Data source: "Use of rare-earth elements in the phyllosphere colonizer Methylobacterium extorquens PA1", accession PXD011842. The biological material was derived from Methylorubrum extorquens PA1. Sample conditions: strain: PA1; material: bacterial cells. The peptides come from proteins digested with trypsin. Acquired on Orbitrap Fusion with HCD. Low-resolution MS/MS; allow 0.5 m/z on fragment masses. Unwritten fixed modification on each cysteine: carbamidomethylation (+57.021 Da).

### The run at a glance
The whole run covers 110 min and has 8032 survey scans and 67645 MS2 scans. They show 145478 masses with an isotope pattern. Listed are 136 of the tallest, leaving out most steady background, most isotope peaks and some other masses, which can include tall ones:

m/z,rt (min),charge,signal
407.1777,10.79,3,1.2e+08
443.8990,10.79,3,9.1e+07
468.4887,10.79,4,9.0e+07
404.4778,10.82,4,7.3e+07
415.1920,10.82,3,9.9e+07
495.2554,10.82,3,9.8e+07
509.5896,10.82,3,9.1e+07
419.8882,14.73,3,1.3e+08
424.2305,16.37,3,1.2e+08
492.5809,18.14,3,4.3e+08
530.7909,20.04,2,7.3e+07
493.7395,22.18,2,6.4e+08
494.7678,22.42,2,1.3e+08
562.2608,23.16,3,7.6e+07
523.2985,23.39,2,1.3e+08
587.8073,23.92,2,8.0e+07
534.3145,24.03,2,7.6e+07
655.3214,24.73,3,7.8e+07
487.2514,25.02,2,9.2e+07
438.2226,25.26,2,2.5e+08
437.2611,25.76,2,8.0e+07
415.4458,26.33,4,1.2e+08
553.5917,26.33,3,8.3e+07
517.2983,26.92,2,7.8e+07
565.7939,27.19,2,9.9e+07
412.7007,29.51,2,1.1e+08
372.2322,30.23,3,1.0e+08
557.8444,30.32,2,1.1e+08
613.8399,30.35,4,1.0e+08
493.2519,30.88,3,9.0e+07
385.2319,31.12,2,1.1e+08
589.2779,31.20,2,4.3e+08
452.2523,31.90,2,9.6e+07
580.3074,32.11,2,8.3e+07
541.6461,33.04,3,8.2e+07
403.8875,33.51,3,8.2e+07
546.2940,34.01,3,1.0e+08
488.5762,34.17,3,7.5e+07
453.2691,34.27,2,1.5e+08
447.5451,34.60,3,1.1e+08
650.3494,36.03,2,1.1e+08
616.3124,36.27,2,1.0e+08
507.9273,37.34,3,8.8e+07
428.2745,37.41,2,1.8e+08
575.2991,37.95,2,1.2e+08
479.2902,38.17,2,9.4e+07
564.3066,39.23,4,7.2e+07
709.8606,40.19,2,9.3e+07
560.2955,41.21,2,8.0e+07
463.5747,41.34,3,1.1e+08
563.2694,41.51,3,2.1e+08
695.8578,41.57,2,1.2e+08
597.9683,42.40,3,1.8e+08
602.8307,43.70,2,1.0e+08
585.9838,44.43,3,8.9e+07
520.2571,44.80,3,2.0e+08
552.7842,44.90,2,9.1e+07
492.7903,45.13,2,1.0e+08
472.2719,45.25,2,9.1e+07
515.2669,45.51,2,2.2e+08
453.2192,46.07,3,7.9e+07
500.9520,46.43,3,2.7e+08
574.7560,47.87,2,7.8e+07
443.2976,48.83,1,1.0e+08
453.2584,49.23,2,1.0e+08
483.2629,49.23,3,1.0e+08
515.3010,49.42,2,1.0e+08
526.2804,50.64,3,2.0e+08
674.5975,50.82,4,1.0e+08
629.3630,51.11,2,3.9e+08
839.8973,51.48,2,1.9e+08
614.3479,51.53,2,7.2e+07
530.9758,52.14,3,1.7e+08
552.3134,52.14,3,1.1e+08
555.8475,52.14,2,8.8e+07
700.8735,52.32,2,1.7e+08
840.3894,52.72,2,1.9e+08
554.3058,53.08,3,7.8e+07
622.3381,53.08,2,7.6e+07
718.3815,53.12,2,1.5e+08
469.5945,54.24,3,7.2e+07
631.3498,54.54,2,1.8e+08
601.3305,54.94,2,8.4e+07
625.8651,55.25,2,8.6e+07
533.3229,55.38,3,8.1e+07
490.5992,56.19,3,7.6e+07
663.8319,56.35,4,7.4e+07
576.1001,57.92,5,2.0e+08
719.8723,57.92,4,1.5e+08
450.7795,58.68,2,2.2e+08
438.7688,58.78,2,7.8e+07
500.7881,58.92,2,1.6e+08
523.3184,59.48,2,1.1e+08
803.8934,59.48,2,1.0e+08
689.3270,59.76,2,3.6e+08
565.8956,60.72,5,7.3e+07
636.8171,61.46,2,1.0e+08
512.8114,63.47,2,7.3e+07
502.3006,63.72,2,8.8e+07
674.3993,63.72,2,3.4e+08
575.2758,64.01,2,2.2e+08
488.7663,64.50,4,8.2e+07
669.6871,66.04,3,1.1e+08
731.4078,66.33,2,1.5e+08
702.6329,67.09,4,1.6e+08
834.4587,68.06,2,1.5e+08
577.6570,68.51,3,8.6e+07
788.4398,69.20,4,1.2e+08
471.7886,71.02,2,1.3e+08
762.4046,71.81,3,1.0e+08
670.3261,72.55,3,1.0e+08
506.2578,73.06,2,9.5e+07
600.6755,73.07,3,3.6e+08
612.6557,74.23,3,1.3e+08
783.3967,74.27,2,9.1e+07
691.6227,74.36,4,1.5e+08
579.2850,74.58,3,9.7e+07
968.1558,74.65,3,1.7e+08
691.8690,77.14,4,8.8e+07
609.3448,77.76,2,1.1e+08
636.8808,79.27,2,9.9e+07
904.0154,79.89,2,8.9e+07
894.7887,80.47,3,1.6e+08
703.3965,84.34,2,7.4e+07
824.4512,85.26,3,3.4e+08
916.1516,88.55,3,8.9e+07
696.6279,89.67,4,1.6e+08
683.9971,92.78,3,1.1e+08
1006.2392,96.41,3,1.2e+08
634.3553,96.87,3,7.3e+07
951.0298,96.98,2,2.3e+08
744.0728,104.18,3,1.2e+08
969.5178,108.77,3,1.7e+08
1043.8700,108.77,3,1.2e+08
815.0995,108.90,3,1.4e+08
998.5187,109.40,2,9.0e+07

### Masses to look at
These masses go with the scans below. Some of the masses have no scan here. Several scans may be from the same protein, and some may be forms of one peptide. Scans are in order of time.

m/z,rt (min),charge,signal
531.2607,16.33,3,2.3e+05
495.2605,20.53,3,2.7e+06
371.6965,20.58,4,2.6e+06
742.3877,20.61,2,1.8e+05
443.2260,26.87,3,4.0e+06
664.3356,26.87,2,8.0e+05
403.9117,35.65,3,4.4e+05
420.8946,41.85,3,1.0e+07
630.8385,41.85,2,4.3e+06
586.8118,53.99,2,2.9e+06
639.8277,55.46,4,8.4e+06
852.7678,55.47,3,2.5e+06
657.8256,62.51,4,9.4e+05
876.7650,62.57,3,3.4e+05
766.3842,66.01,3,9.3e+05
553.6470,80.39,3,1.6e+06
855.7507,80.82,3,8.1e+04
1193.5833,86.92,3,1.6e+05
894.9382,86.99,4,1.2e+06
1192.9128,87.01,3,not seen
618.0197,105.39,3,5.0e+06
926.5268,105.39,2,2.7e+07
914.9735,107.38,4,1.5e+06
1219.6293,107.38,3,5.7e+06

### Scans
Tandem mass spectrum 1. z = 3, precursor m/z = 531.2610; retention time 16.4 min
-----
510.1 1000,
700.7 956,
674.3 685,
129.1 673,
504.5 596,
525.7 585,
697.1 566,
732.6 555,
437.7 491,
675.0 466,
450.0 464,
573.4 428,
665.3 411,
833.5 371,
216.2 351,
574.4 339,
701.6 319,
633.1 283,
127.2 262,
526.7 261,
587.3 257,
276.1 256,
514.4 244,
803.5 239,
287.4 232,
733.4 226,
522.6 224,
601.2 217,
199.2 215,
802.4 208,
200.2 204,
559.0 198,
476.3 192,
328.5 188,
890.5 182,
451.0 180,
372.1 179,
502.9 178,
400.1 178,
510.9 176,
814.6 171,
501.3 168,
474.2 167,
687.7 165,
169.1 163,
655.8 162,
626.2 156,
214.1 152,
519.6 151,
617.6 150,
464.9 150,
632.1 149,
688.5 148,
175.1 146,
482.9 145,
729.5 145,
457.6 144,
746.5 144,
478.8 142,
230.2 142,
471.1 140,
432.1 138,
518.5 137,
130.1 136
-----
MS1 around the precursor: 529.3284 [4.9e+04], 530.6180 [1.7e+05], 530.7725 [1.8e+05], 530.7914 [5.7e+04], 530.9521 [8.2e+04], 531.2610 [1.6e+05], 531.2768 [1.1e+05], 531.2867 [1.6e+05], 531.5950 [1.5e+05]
Fragment annotation:
mz,ion
175.1,y1
587.3,y6
372.1,y7++
437.7,y8++
559.0,y10++
697.1,y12++
732.6,y13++
476.3,b4
525.7,parent-H2O+++
First choice: KAEM(ox)IEMRPSGGNR (high); alternatively KAEMIEM(ox)RPSGGNR (very low)
Positional isomers that this scan does not fully resolve.

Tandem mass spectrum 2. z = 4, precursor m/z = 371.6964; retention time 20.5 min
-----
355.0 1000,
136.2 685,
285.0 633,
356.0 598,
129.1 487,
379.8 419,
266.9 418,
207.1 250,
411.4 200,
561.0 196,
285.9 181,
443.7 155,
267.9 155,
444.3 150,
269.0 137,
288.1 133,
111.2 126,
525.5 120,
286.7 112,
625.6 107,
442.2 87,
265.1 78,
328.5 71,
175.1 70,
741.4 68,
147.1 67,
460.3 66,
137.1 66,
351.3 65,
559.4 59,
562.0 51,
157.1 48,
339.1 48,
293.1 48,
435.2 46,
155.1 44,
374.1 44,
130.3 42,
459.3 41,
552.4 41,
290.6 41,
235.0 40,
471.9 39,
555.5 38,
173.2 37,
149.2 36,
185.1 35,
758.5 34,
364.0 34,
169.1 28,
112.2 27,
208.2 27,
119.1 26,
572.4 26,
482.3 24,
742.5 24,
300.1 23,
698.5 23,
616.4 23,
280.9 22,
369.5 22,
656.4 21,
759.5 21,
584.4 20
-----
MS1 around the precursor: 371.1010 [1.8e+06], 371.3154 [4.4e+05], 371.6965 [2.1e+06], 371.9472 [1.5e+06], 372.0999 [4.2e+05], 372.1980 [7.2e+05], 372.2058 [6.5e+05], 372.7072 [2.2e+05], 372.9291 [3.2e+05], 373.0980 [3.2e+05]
Fragment annotation:
mz,ion
175.1,y1
459.3,y4
572.4,y5
351.3,y6++
758.5,y7
379.8,y7++
443.7,y8++
525.5,y9++
561.0,y10++
625.6,y11++
235.0,b2
435.2,b4
442.2,y4-NH3
207.1,a2
136.2,imm(Y)
759.5,y7 13C
First choice: AYEAYKGEIAGRR (very high)

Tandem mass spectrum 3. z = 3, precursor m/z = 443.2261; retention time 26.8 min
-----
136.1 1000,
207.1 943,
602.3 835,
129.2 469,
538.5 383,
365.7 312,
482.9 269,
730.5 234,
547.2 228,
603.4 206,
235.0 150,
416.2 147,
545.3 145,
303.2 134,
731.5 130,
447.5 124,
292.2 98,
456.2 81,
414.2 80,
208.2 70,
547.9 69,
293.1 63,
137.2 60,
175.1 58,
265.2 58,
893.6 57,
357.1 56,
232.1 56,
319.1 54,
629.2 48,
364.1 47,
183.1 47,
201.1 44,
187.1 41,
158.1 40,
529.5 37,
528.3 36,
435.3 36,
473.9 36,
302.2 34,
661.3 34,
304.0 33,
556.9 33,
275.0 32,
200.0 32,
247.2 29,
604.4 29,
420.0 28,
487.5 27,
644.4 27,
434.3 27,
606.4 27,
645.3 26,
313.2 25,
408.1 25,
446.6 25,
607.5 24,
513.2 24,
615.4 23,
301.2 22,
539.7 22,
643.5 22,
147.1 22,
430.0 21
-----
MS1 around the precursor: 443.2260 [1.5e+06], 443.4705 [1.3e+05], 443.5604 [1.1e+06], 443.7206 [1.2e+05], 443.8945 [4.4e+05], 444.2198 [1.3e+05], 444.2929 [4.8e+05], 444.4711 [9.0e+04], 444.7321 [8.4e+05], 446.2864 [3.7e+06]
Compared with scan 2, this peptide measures about 156.10 Da lighter. Recurring here: scan 2's b2, b4 and y1. Shifted by that mass, divided by the ion's charge: that scan's y4 to 303.2 (y3 here), y5 to 416.2 (y4 here), y7 to 602.3 (y6 here), y8++ to 365.7 (y7++ here), y9++ to 447.5 (y8++ here).
Fragment annotation:
mz,ion
175.1,y1
232.1,y2
303.2,y3
416.2,y4
545.3,y5
602.3,y6
730.5,y7
365.7,y7++
893.6,y8
447.5,y8++
482.9,y9++
547.2,y10++
235.0,b2
364.1,b3
435.3,b4
513.2,b9++
158.1,y1-NH3
528.3,y5-NH3
538.5,y10-H2O++
207.1,a2
136.1,imm(Y)
603.4,y6 13C
731.5,y7 13C
First choice: AYEAYKGEIAGR (very high)

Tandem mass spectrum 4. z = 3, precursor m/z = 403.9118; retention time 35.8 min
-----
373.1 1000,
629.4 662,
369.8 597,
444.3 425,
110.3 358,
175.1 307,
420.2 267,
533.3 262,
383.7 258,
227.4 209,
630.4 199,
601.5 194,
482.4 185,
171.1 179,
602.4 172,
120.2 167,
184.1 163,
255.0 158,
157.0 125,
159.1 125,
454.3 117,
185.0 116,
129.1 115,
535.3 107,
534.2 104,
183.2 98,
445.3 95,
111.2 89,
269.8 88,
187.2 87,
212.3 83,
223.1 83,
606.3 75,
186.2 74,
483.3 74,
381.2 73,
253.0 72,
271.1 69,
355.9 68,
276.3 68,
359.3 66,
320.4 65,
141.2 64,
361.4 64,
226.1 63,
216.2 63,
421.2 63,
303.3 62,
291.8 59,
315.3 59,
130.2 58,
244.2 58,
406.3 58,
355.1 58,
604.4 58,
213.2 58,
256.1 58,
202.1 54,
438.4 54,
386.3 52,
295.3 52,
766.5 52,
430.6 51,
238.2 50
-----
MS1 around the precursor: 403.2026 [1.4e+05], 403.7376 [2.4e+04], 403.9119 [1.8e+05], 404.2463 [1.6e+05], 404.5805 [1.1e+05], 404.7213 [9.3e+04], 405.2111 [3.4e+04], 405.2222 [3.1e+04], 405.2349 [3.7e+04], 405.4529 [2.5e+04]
Fragment annotation:
mz,ion
175.1,y1
276.3,y2
373.1,y3
187.2,y3++
444.3,y4
482.4,b4
629.4,b5
315.3,b5++
766.5,b6
383.7,b6++
454.3,a4
110.3,imm(H)
120.2,imm(F)
445.3,y4 13C
483.3,b4 13C
630.4,b5 13C
First choice: LRLVFHAPTR (very high)

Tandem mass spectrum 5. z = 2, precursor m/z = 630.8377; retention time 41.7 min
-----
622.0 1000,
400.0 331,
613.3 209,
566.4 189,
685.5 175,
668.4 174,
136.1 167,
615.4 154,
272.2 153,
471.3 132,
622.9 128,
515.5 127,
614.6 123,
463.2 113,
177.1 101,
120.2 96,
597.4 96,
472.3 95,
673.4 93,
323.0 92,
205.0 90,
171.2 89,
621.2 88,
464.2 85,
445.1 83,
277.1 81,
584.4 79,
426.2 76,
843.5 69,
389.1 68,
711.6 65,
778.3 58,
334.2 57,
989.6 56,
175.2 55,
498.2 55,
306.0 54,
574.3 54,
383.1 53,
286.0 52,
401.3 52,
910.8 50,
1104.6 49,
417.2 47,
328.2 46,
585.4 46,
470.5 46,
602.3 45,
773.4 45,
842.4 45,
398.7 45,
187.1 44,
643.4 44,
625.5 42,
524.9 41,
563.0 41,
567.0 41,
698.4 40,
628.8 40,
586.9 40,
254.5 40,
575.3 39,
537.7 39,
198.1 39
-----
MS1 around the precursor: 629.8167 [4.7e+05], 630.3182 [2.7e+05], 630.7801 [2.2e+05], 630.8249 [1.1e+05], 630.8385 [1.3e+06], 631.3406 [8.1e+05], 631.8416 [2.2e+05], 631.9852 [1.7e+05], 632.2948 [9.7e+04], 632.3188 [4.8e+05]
Fragment annotation:
mz,ion
175.2,y1
272.2,y2
515.5,y4
685.5,y6
400.0,y7++
566.4,y10++
187.1,b2
334.2,b3
463.2,b4
989.6,b9
597.4,y5-NH3
668.4,y6-NH3
445.1,b4-H2O
622.0,parent-H2O++
120.2,imm(F)
First choice: EGFEIAVSRPR (very high)

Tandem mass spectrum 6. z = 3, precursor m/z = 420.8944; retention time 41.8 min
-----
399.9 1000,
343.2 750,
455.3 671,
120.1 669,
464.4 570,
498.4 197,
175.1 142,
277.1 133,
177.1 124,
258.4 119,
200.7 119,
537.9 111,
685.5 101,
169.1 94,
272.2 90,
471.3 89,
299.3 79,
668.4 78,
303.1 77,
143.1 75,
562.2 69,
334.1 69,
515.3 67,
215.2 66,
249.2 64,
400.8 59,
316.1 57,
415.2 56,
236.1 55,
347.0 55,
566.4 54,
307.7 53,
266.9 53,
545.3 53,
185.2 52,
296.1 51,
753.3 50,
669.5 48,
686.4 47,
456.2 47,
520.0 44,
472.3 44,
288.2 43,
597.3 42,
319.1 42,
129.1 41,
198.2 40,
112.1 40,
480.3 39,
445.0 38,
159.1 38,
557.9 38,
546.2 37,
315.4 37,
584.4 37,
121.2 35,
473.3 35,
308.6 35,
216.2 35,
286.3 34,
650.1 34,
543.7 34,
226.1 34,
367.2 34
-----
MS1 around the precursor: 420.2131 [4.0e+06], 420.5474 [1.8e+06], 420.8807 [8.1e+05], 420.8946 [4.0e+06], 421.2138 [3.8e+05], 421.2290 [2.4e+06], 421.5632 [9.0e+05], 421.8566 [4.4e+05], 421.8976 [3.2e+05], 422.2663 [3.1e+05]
The same neutral mass as scan 5, in a different charge state and at about the same time. The peaks in common include scan 5's b3, y1, y2, y4, y6 and y7++.
Fragment annotation:
mz,ion
175.1,y1
272.2,y2
515.3,y4
258.4,y4++
685.5,y6
343.2,y6++
399.9,y7++
464.4,y8++
537.9,y9++
334.1,b3
498.4,y4-NH3
455.3,y8-H2O++
169.1,b2-H2O
159.1,a2
120.1,imm(F)
686.4,y6 13C
First choice: EGFEIAVSRPR (very high)

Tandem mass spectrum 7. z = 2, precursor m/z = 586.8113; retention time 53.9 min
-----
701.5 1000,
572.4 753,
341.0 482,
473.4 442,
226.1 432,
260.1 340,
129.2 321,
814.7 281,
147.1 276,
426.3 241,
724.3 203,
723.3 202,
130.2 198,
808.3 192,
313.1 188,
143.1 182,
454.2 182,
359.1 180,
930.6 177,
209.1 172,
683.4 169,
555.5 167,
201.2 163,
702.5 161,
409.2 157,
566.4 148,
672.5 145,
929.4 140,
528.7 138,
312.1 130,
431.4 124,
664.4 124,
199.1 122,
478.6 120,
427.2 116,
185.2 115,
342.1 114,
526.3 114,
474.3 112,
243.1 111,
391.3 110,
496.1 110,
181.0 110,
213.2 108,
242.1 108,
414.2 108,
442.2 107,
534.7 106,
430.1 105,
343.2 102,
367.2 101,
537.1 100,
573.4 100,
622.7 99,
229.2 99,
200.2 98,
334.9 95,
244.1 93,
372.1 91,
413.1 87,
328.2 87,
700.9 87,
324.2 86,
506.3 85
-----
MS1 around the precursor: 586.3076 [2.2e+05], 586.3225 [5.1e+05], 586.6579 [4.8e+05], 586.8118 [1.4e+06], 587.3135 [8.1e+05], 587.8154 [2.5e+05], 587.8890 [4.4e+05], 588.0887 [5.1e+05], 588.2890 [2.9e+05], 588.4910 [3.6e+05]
Fragment annotation:
mz,ion
147.1,y1
260.1,y2
473.4,y4
572.4,y5
701.5,y6
814.7,y7
929.4,y8
359.1,b3
129.2,y1-H2O
226.1,b2-H2O
454.2,b4-H2O
683.4,b6-NH3 or y6-H2O
474.3,y4 13C
573.4,y5 13C
702.5,y6 13C
First choice: ENDLEVNVLK (very high)

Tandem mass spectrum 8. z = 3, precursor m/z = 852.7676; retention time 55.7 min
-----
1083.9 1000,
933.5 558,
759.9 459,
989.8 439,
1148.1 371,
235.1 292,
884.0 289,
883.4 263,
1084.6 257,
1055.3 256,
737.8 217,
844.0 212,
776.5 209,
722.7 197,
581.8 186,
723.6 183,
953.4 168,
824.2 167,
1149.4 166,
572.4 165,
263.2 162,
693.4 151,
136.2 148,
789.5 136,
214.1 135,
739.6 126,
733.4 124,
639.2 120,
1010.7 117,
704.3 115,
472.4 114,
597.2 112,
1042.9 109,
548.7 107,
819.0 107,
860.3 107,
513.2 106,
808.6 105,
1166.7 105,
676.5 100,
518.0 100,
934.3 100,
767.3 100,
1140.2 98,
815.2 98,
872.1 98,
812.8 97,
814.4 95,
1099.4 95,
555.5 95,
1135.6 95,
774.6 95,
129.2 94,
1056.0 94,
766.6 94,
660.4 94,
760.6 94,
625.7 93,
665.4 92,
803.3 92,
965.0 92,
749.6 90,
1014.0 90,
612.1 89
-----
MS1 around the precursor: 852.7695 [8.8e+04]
Fragment annotation:
mz,ion
572.4,y5
883.4,y15++
933.5,y16++
989.8,y17++
660.4,y17+++
1055.3,y18++
1083.9,y19++
263.2,b2
872.1,b15++
581.8,b15+++
1099.4,b19++
766.6,b20+++
1140.2,b20-H2O++
235.1,a2
814.4,y7 or b14++
136.2,imm(Y)
First choice: VYQGMIVGEHNRENDLEVNVLK (very high)

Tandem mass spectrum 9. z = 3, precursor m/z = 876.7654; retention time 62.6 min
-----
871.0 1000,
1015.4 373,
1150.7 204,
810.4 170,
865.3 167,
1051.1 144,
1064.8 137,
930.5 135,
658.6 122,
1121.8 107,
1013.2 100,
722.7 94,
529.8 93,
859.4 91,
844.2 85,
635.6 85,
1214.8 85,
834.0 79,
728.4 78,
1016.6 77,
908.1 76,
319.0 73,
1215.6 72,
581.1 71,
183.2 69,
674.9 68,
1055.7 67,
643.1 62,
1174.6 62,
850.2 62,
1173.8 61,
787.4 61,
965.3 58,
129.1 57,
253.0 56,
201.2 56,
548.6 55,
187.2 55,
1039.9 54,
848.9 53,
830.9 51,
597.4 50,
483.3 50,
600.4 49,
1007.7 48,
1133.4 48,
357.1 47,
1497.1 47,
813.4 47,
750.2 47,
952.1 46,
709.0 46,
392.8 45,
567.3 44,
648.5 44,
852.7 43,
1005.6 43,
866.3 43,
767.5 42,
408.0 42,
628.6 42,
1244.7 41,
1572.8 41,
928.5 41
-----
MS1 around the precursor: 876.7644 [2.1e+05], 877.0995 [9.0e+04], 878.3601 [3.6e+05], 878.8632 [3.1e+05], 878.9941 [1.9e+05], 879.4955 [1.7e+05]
Fragment annotation:
mz,ion
319.0,y3
581.1,y5
930.5,y8
529.8,y9++
1244.7,y11
658.6,y12++
722.7,y13++
787.4,y14++
844.2,y15++
1015.4,y18++
1064.8,y19++
1121.8,y20++
1214.8,y22++
810.4,y22+++
201.2,b2
850.2,b16++
183.2,b2-H2O
871.0,parent-H2O+++
First choice: EAEGNVTLKIEEAADKDSFYVSGR (very high)

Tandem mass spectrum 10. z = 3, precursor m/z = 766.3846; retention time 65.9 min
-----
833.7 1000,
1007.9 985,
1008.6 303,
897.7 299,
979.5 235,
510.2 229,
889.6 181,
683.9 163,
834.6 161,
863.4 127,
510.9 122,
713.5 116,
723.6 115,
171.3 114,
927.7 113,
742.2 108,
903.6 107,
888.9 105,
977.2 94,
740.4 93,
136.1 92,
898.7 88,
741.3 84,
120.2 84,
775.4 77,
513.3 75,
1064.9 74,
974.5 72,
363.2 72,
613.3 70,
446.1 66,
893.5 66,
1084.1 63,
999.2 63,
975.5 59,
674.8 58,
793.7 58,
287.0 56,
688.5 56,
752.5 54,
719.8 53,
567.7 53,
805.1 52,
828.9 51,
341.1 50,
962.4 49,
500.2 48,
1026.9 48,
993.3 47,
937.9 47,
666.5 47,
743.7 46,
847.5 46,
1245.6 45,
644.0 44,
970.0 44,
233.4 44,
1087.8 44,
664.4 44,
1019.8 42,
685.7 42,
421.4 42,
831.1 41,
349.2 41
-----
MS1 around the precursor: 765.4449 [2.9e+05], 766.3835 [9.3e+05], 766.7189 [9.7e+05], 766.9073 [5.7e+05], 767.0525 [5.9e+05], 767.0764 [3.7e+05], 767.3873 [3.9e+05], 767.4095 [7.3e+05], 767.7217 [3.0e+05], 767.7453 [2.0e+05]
Fragment annotation:
mz,ion
510.2,y9++
683.9,y12++
740.4,y13++
805.1,y14++
833.7,y15++
897.7,y16++
1007.9,y18++
341.1,b4
847.5,b16++
903.6,a9
171.3,b2 or b4++
136.1,imm(Y)
First choice: GLIGYQGELMTDTRGTAIMNR (very high)

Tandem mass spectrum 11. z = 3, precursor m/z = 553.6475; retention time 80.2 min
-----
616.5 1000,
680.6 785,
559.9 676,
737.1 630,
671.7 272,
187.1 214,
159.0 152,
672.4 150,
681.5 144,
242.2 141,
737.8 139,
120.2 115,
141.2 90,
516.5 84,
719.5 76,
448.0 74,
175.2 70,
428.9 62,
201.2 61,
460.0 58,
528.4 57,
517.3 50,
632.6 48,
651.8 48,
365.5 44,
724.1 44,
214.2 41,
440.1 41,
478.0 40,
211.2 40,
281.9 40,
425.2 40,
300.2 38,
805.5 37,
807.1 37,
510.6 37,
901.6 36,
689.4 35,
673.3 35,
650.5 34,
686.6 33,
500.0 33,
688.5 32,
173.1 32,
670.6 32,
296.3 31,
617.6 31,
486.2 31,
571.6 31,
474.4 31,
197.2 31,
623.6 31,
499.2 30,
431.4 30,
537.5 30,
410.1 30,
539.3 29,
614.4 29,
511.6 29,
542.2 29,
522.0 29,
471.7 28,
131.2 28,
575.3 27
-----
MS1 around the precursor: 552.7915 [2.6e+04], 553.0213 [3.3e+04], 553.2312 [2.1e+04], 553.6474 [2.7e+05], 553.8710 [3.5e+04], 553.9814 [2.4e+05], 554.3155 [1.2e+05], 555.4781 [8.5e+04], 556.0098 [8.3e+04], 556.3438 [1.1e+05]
Fragment annotation:
mz,ion
175.2,y1
805.5,y6
460.0,y7++
516.5,y8++
559.9,y9++
616.5,y10++
680.6,y11++
737.1,y12++
187.1,b2
300.2,b3
159.0,a2
671.7,y11-H2O++ or y11-NH3++
First choice: GELQLSILIETMRR (very high)

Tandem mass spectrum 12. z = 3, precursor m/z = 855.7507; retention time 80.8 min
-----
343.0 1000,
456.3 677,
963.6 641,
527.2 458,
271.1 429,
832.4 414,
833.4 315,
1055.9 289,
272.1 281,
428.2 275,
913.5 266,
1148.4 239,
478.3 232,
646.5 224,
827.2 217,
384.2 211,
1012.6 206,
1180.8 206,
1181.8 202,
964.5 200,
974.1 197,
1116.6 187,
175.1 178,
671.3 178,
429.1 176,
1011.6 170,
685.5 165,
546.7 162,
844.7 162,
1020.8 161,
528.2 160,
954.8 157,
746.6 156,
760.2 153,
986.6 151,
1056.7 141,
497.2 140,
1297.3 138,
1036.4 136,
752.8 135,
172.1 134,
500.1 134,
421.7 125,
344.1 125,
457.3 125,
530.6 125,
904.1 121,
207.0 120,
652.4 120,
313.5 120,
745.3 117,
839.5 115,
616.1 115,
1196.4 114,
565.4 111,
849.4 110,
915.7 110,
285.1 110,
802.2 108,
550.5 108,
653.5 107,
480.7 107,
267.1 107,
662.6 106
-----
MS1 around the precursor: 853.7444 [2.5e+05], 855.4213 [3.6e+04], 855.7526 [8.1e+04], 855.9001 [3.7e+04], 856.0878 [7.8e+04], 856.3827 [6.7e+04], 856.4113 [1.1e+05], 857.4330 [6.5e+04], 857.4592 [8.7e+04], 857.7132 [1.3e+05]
Fragment annotation:
mz,ion
175.1,y1
646.5,y5
832.4,y6
963.6,y7
1148.4,y20++
172.1,b2
271.1,b3
384.2,b4
497.2,b5
802.2,b16++
1196.4,b22++
913.5,a9
964.5,y7 13C
First choice: NGVLISNDKGEAVAYAMWNLEDR (high)

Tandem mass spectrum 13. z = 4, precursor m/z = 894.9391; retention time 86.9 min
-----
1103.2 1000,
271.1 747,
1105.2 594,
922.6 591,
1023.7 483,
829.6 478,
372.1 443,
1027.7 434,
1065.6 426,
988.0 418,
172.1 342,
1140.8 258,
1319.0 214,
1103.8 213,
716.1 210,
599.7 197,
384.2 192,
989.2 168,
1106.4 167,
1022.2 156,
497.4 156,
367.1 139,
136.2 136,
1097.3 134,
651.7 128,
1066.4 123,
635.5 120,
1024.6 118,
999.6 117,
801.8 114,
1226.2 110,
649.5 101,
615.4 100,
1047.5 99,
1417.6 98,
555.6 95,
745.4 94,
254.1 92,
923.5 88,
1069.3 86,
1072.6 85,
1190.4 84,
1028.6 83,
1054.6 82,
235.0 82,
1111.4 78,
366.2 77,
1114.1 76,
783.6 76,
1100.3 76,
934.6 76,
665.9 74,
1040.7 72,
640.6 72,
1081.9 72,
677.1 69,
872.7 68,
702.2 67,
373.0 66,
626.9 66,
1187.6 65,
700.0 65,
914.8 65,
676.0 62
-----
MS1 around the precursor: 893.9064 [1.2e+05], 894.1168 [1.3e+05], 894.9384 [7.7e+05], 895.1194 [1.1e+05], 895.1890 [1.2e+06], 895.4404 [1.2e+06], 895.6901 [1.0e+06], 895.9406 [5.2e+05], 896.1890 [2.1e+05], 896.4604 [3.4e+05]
Relative to scan 12, the neutral mass is about 1011.50 Da heavier. Shared peaks include that scan's b2, b3, b4, b5 and b16++.
Fragment annotation:
mz,ion
372.1,y4
745.4,y7
716.1,y13++
829.6,y15++
922.6,y16++
615.4,y16+++
988.0,y17++
1023.7,y18++
1105.2,y19++
1140.8,y20++
1190.4,y21++
1319.0,y24++
1027.7,y28+++
1103.2,y30+++
172.1,b2
271.1,b3
384.2,b4
497.4,b5
599.7,b12++
649.5,b13++
801.8,b16++
1069.3,b29+++
254.1,b3-NH3
366.2,b4-H2O
367.1,b4-NH3
136.2,imm(Y)
373.0,y4 13C
First choice: NGVLISNDKGEAVAYAMWNLEDRGPMMIEPGAK (very high)

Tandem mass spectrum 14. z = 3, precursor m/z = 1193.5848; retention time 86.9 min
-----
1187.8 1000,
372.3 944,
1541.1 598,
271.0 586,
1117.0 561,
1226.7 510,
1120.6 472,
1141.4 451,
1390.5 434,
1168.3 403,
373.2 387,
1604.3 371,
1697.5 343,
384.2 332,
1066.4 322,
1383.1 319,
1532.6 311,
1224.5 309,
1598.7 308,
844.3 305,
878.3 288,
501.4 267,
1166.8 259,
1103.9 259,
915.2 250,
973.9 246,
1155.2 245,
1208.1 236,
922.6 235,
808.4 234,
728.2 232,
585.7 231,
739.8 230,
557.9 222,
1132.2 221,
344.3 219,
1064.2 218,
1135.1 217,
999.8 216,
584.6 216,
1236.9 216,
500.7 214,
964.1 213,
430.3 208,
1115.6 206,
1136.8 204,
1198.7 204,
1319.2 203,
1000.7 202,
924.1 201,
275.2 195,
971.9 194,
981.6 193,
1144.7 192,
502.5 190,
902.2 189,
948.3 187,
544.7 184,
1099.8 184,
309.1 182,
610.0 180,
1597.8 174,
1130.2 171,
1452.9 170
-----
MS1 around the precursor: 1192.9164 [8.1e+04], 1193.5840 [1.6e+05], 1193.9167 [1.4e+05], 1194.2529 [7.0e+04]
Fragment annotation:
mz,ion
275.2,y3
372.3,y4
501.4,y5
922.6,y16++
1383.1,y25++
1541.1,y28++
1155.2,y32+++
271.0,b3
384.2,b4
584.6,b6
1198.7,b12
1120.6,b31+++
981.6,b10-NH3
First choice: NGVLISNDKGEAVAYAMWNLEDRGPMMIEPGAK with an M+2 precursor (low); alternatively NGVLISNDKGEAVAYAMWN(deam)LEDRGPMMIEPGAK with an M+1 precursor (very low)
Deamidation and a 13C precursor both add about 1 Da.

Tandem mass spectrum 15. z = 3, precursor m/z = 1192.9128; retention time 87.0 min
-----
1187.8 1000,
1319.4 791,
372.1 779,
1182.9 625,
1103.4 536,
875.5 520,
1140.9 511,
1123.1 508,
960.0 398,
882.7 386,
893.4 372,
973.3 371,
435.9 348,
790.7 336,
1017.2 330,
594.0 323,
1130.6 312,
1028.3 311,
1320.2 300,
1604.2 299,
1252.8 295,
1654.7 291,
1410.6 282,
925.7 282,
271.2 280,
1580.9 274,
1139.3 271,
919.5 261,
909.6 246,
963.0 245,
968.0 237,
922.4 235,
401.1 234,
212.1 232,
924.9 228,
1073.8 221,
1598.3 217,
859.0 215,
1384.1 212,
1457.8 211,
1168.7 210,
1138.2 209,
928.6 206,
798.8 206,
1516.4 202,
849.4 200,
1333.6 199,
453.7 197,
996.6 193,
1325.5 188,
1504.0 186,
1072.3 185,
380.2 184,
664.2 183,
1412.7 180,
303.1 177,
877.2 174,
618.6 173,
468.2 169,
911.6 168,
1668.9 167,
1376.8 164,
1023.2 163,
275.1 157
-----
Same neutral mass as scan 13, in a different charge state and at about the same time. Recurring here: scan 13's b3, y4, y18++ and y20++.
Fragment annotation:
mz,ion
275.1,y3
372.1,y4
973.3,y9
594.0,y11++
1023.2,y18++
1140.9,y20++
271.2,b3
1017.2,b19++
1073.8,b20++
922.4,y16++ or y25+++
First choice: NGVLISNDKGEAVAYAMWNLEDRGPMMIEPGAK (high)

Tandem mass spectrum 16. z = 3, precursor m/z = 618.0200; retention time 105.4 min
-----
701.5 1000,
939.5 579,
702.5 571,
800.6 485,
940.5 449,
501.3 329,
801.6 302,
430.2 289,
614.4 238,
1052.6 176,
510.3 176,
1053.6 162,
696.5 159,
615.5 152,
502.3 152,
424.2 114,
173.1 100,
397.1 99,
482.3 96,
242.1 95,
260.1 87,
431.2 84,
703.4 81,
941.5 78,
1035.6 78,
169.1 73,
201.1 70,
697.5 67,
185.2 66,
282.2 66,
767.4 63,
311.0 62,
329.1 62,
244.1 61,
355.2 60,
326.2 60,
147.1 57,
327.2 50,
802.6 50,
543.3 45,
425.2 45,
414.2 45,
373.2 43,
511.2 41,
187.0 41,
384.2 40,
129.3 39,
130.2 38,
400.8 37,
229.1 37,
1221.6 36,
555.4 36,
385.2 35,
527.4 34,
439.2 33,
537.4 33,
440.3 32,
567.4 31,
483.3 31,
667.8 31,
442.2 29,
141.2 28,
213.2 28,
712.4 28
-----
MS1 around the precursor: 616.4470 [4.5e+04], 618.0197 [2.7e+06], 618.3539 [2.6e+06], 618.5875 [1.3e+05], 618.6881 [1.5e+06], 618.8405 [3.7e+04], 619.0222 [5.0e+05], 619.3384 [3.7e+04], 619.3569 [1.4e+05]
Fragment annotation:
mz,ion
147.1,y1
260.1,y2
373.2,y3
430.2,y4
501.3,y5
614.4,y6
701.5,y7
800.6,y8
400.8,y8++
543.3,y11++
169.1,b2
282.2,b3
397.1,b4
510.3,b5
696.5,b7
767.4,b8
939.5,b10
1052.6,b11
242.1,y2-H2O
141.2,a2
482.3,a5
431.2,y4 13C
511.2,b5 13C
697.5,b7 13C
702.5,y7 13C
801.6,y8 13C
First choice: APIDIGEAGDIVSIAGLLK (very high)

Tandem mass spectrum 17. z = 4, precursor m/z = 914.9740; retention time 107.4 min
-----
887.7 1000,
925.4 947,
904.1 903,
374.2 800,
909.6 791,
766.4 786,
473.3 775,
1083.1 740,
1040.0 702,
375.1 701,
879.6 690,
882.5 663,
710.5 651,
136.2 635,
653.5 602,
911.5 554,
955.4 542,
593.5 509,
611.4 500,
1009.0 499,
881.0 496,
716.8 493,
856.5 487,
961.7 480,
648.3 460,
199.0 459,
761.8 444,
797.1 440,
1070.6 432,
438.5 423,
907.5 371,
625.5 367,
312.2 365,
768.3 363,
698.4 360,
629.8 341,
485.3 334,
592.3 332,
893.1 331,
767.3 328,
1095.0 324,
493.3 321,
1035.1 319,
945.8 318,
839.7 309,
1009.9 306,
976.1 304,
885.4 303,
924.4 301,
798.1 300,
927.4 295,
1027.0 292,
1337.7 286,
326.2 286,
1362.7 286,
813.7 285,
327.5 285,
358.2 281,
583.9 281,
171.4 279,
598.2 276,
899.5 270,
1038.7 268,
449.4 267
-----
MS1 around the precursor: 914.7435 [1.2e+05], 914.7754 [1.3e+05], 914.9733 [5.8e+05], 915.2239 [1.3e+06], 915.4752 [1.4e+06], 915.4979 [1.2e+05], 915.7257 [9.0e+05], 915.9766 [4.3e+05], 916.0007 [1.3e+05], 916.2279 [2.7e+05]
Fragment annotation:
mz,ion
374.2,y3
473.3,y4
879.6,y8
199.0,b2
312.2,b3
813.7,b7
1070.6,b10
1040.0,b19++
611.4,y6-H2O
136.2,imm(Y)
First choice: VVLEKDEAGEILEPVEEVVIDVDEEYSGVVVQK (high)

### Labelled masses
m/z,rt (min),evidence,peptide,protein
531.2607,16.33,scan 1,KAEM(ox)IEMRPSGGNR (site uncertain),typA
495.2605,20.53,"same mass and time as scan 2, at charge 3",AYEAYKGEIAGRR,typA
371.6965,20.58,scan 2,AYEAYKGEIAGRR,typA
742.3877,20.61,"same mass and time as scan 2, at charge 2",AYEAYKGEIAGRR,typA
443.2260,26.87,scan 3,AYEAYKGEIAGR,typA
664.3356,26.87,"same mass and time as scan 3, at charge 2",AYEAYKGEIAGR,typA
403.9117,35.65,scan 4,LRLVFHAPTR,typA
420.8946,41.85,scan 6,EGFEIAVSRPR,typA
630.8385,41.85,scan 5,EGFEIAVSRPR,typA
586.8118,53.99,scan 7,ENDLEVNVLK,typA
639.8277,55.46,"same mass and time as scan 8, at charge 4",VYQGMIVGEHNRENDLEVNVLK,typA
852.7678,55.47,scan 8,VYQGMIVGEHNRENDLEVNVLK,typA
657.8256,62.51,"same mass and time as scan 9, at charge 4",EAEGNVTLKIEEAADKDSFYVSGR,typA
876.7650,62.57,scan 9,EAEGNVTLKIEEAADKDSFYVSGR,typA
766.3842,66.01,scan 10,GLIGYQGELMTDTRGTAIMNR,typA
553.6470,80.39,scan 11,GELQLSILIETMRR,typA
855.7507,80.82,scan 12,NGVLISNDKGEAVAYAMWNLEDR,typA
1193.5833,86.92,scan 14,NGVLISNDKGEAVAYAMWNLEDRGPMMIEPGAK with an M+2 precursor (uncertain),typA
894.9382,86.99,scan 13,NGVLISNDKGEAVAYAMWNLEDRGPMMIEPGAK,typA
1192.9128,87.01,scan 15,NGVLISNDKGEAVAYAMWNLEDRGPMMIEPGAK,typA
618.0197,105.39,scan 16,APIDIGEAGDIVSIAGLLK,typA
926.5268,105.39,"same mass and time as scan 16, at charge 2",APIDIGEAGDIVSIAGLLK,typA
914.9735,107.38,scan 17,VVLEKDEAGEILEPVEEVVIDVDEEYSGVVVQK,typA
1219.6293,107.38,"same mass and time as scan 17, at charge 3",VVLEKDEAGEILEPVEEVVIDVDEEYSGVVVQK,typA

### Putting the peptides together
- Scans 1, 2, 3, 4, 5, 6, 7, 8, 9, 10, 11, 12, 13, 14, 15, 16 and 17: 14 peptides of Large ribosomal subunit assembly factor BipA (typA, A0A1S1P7R4, Methylorubrum extorquens). These scans cover residues 262-280, 337-418, 423-467 and 471-538 of its 608 residues.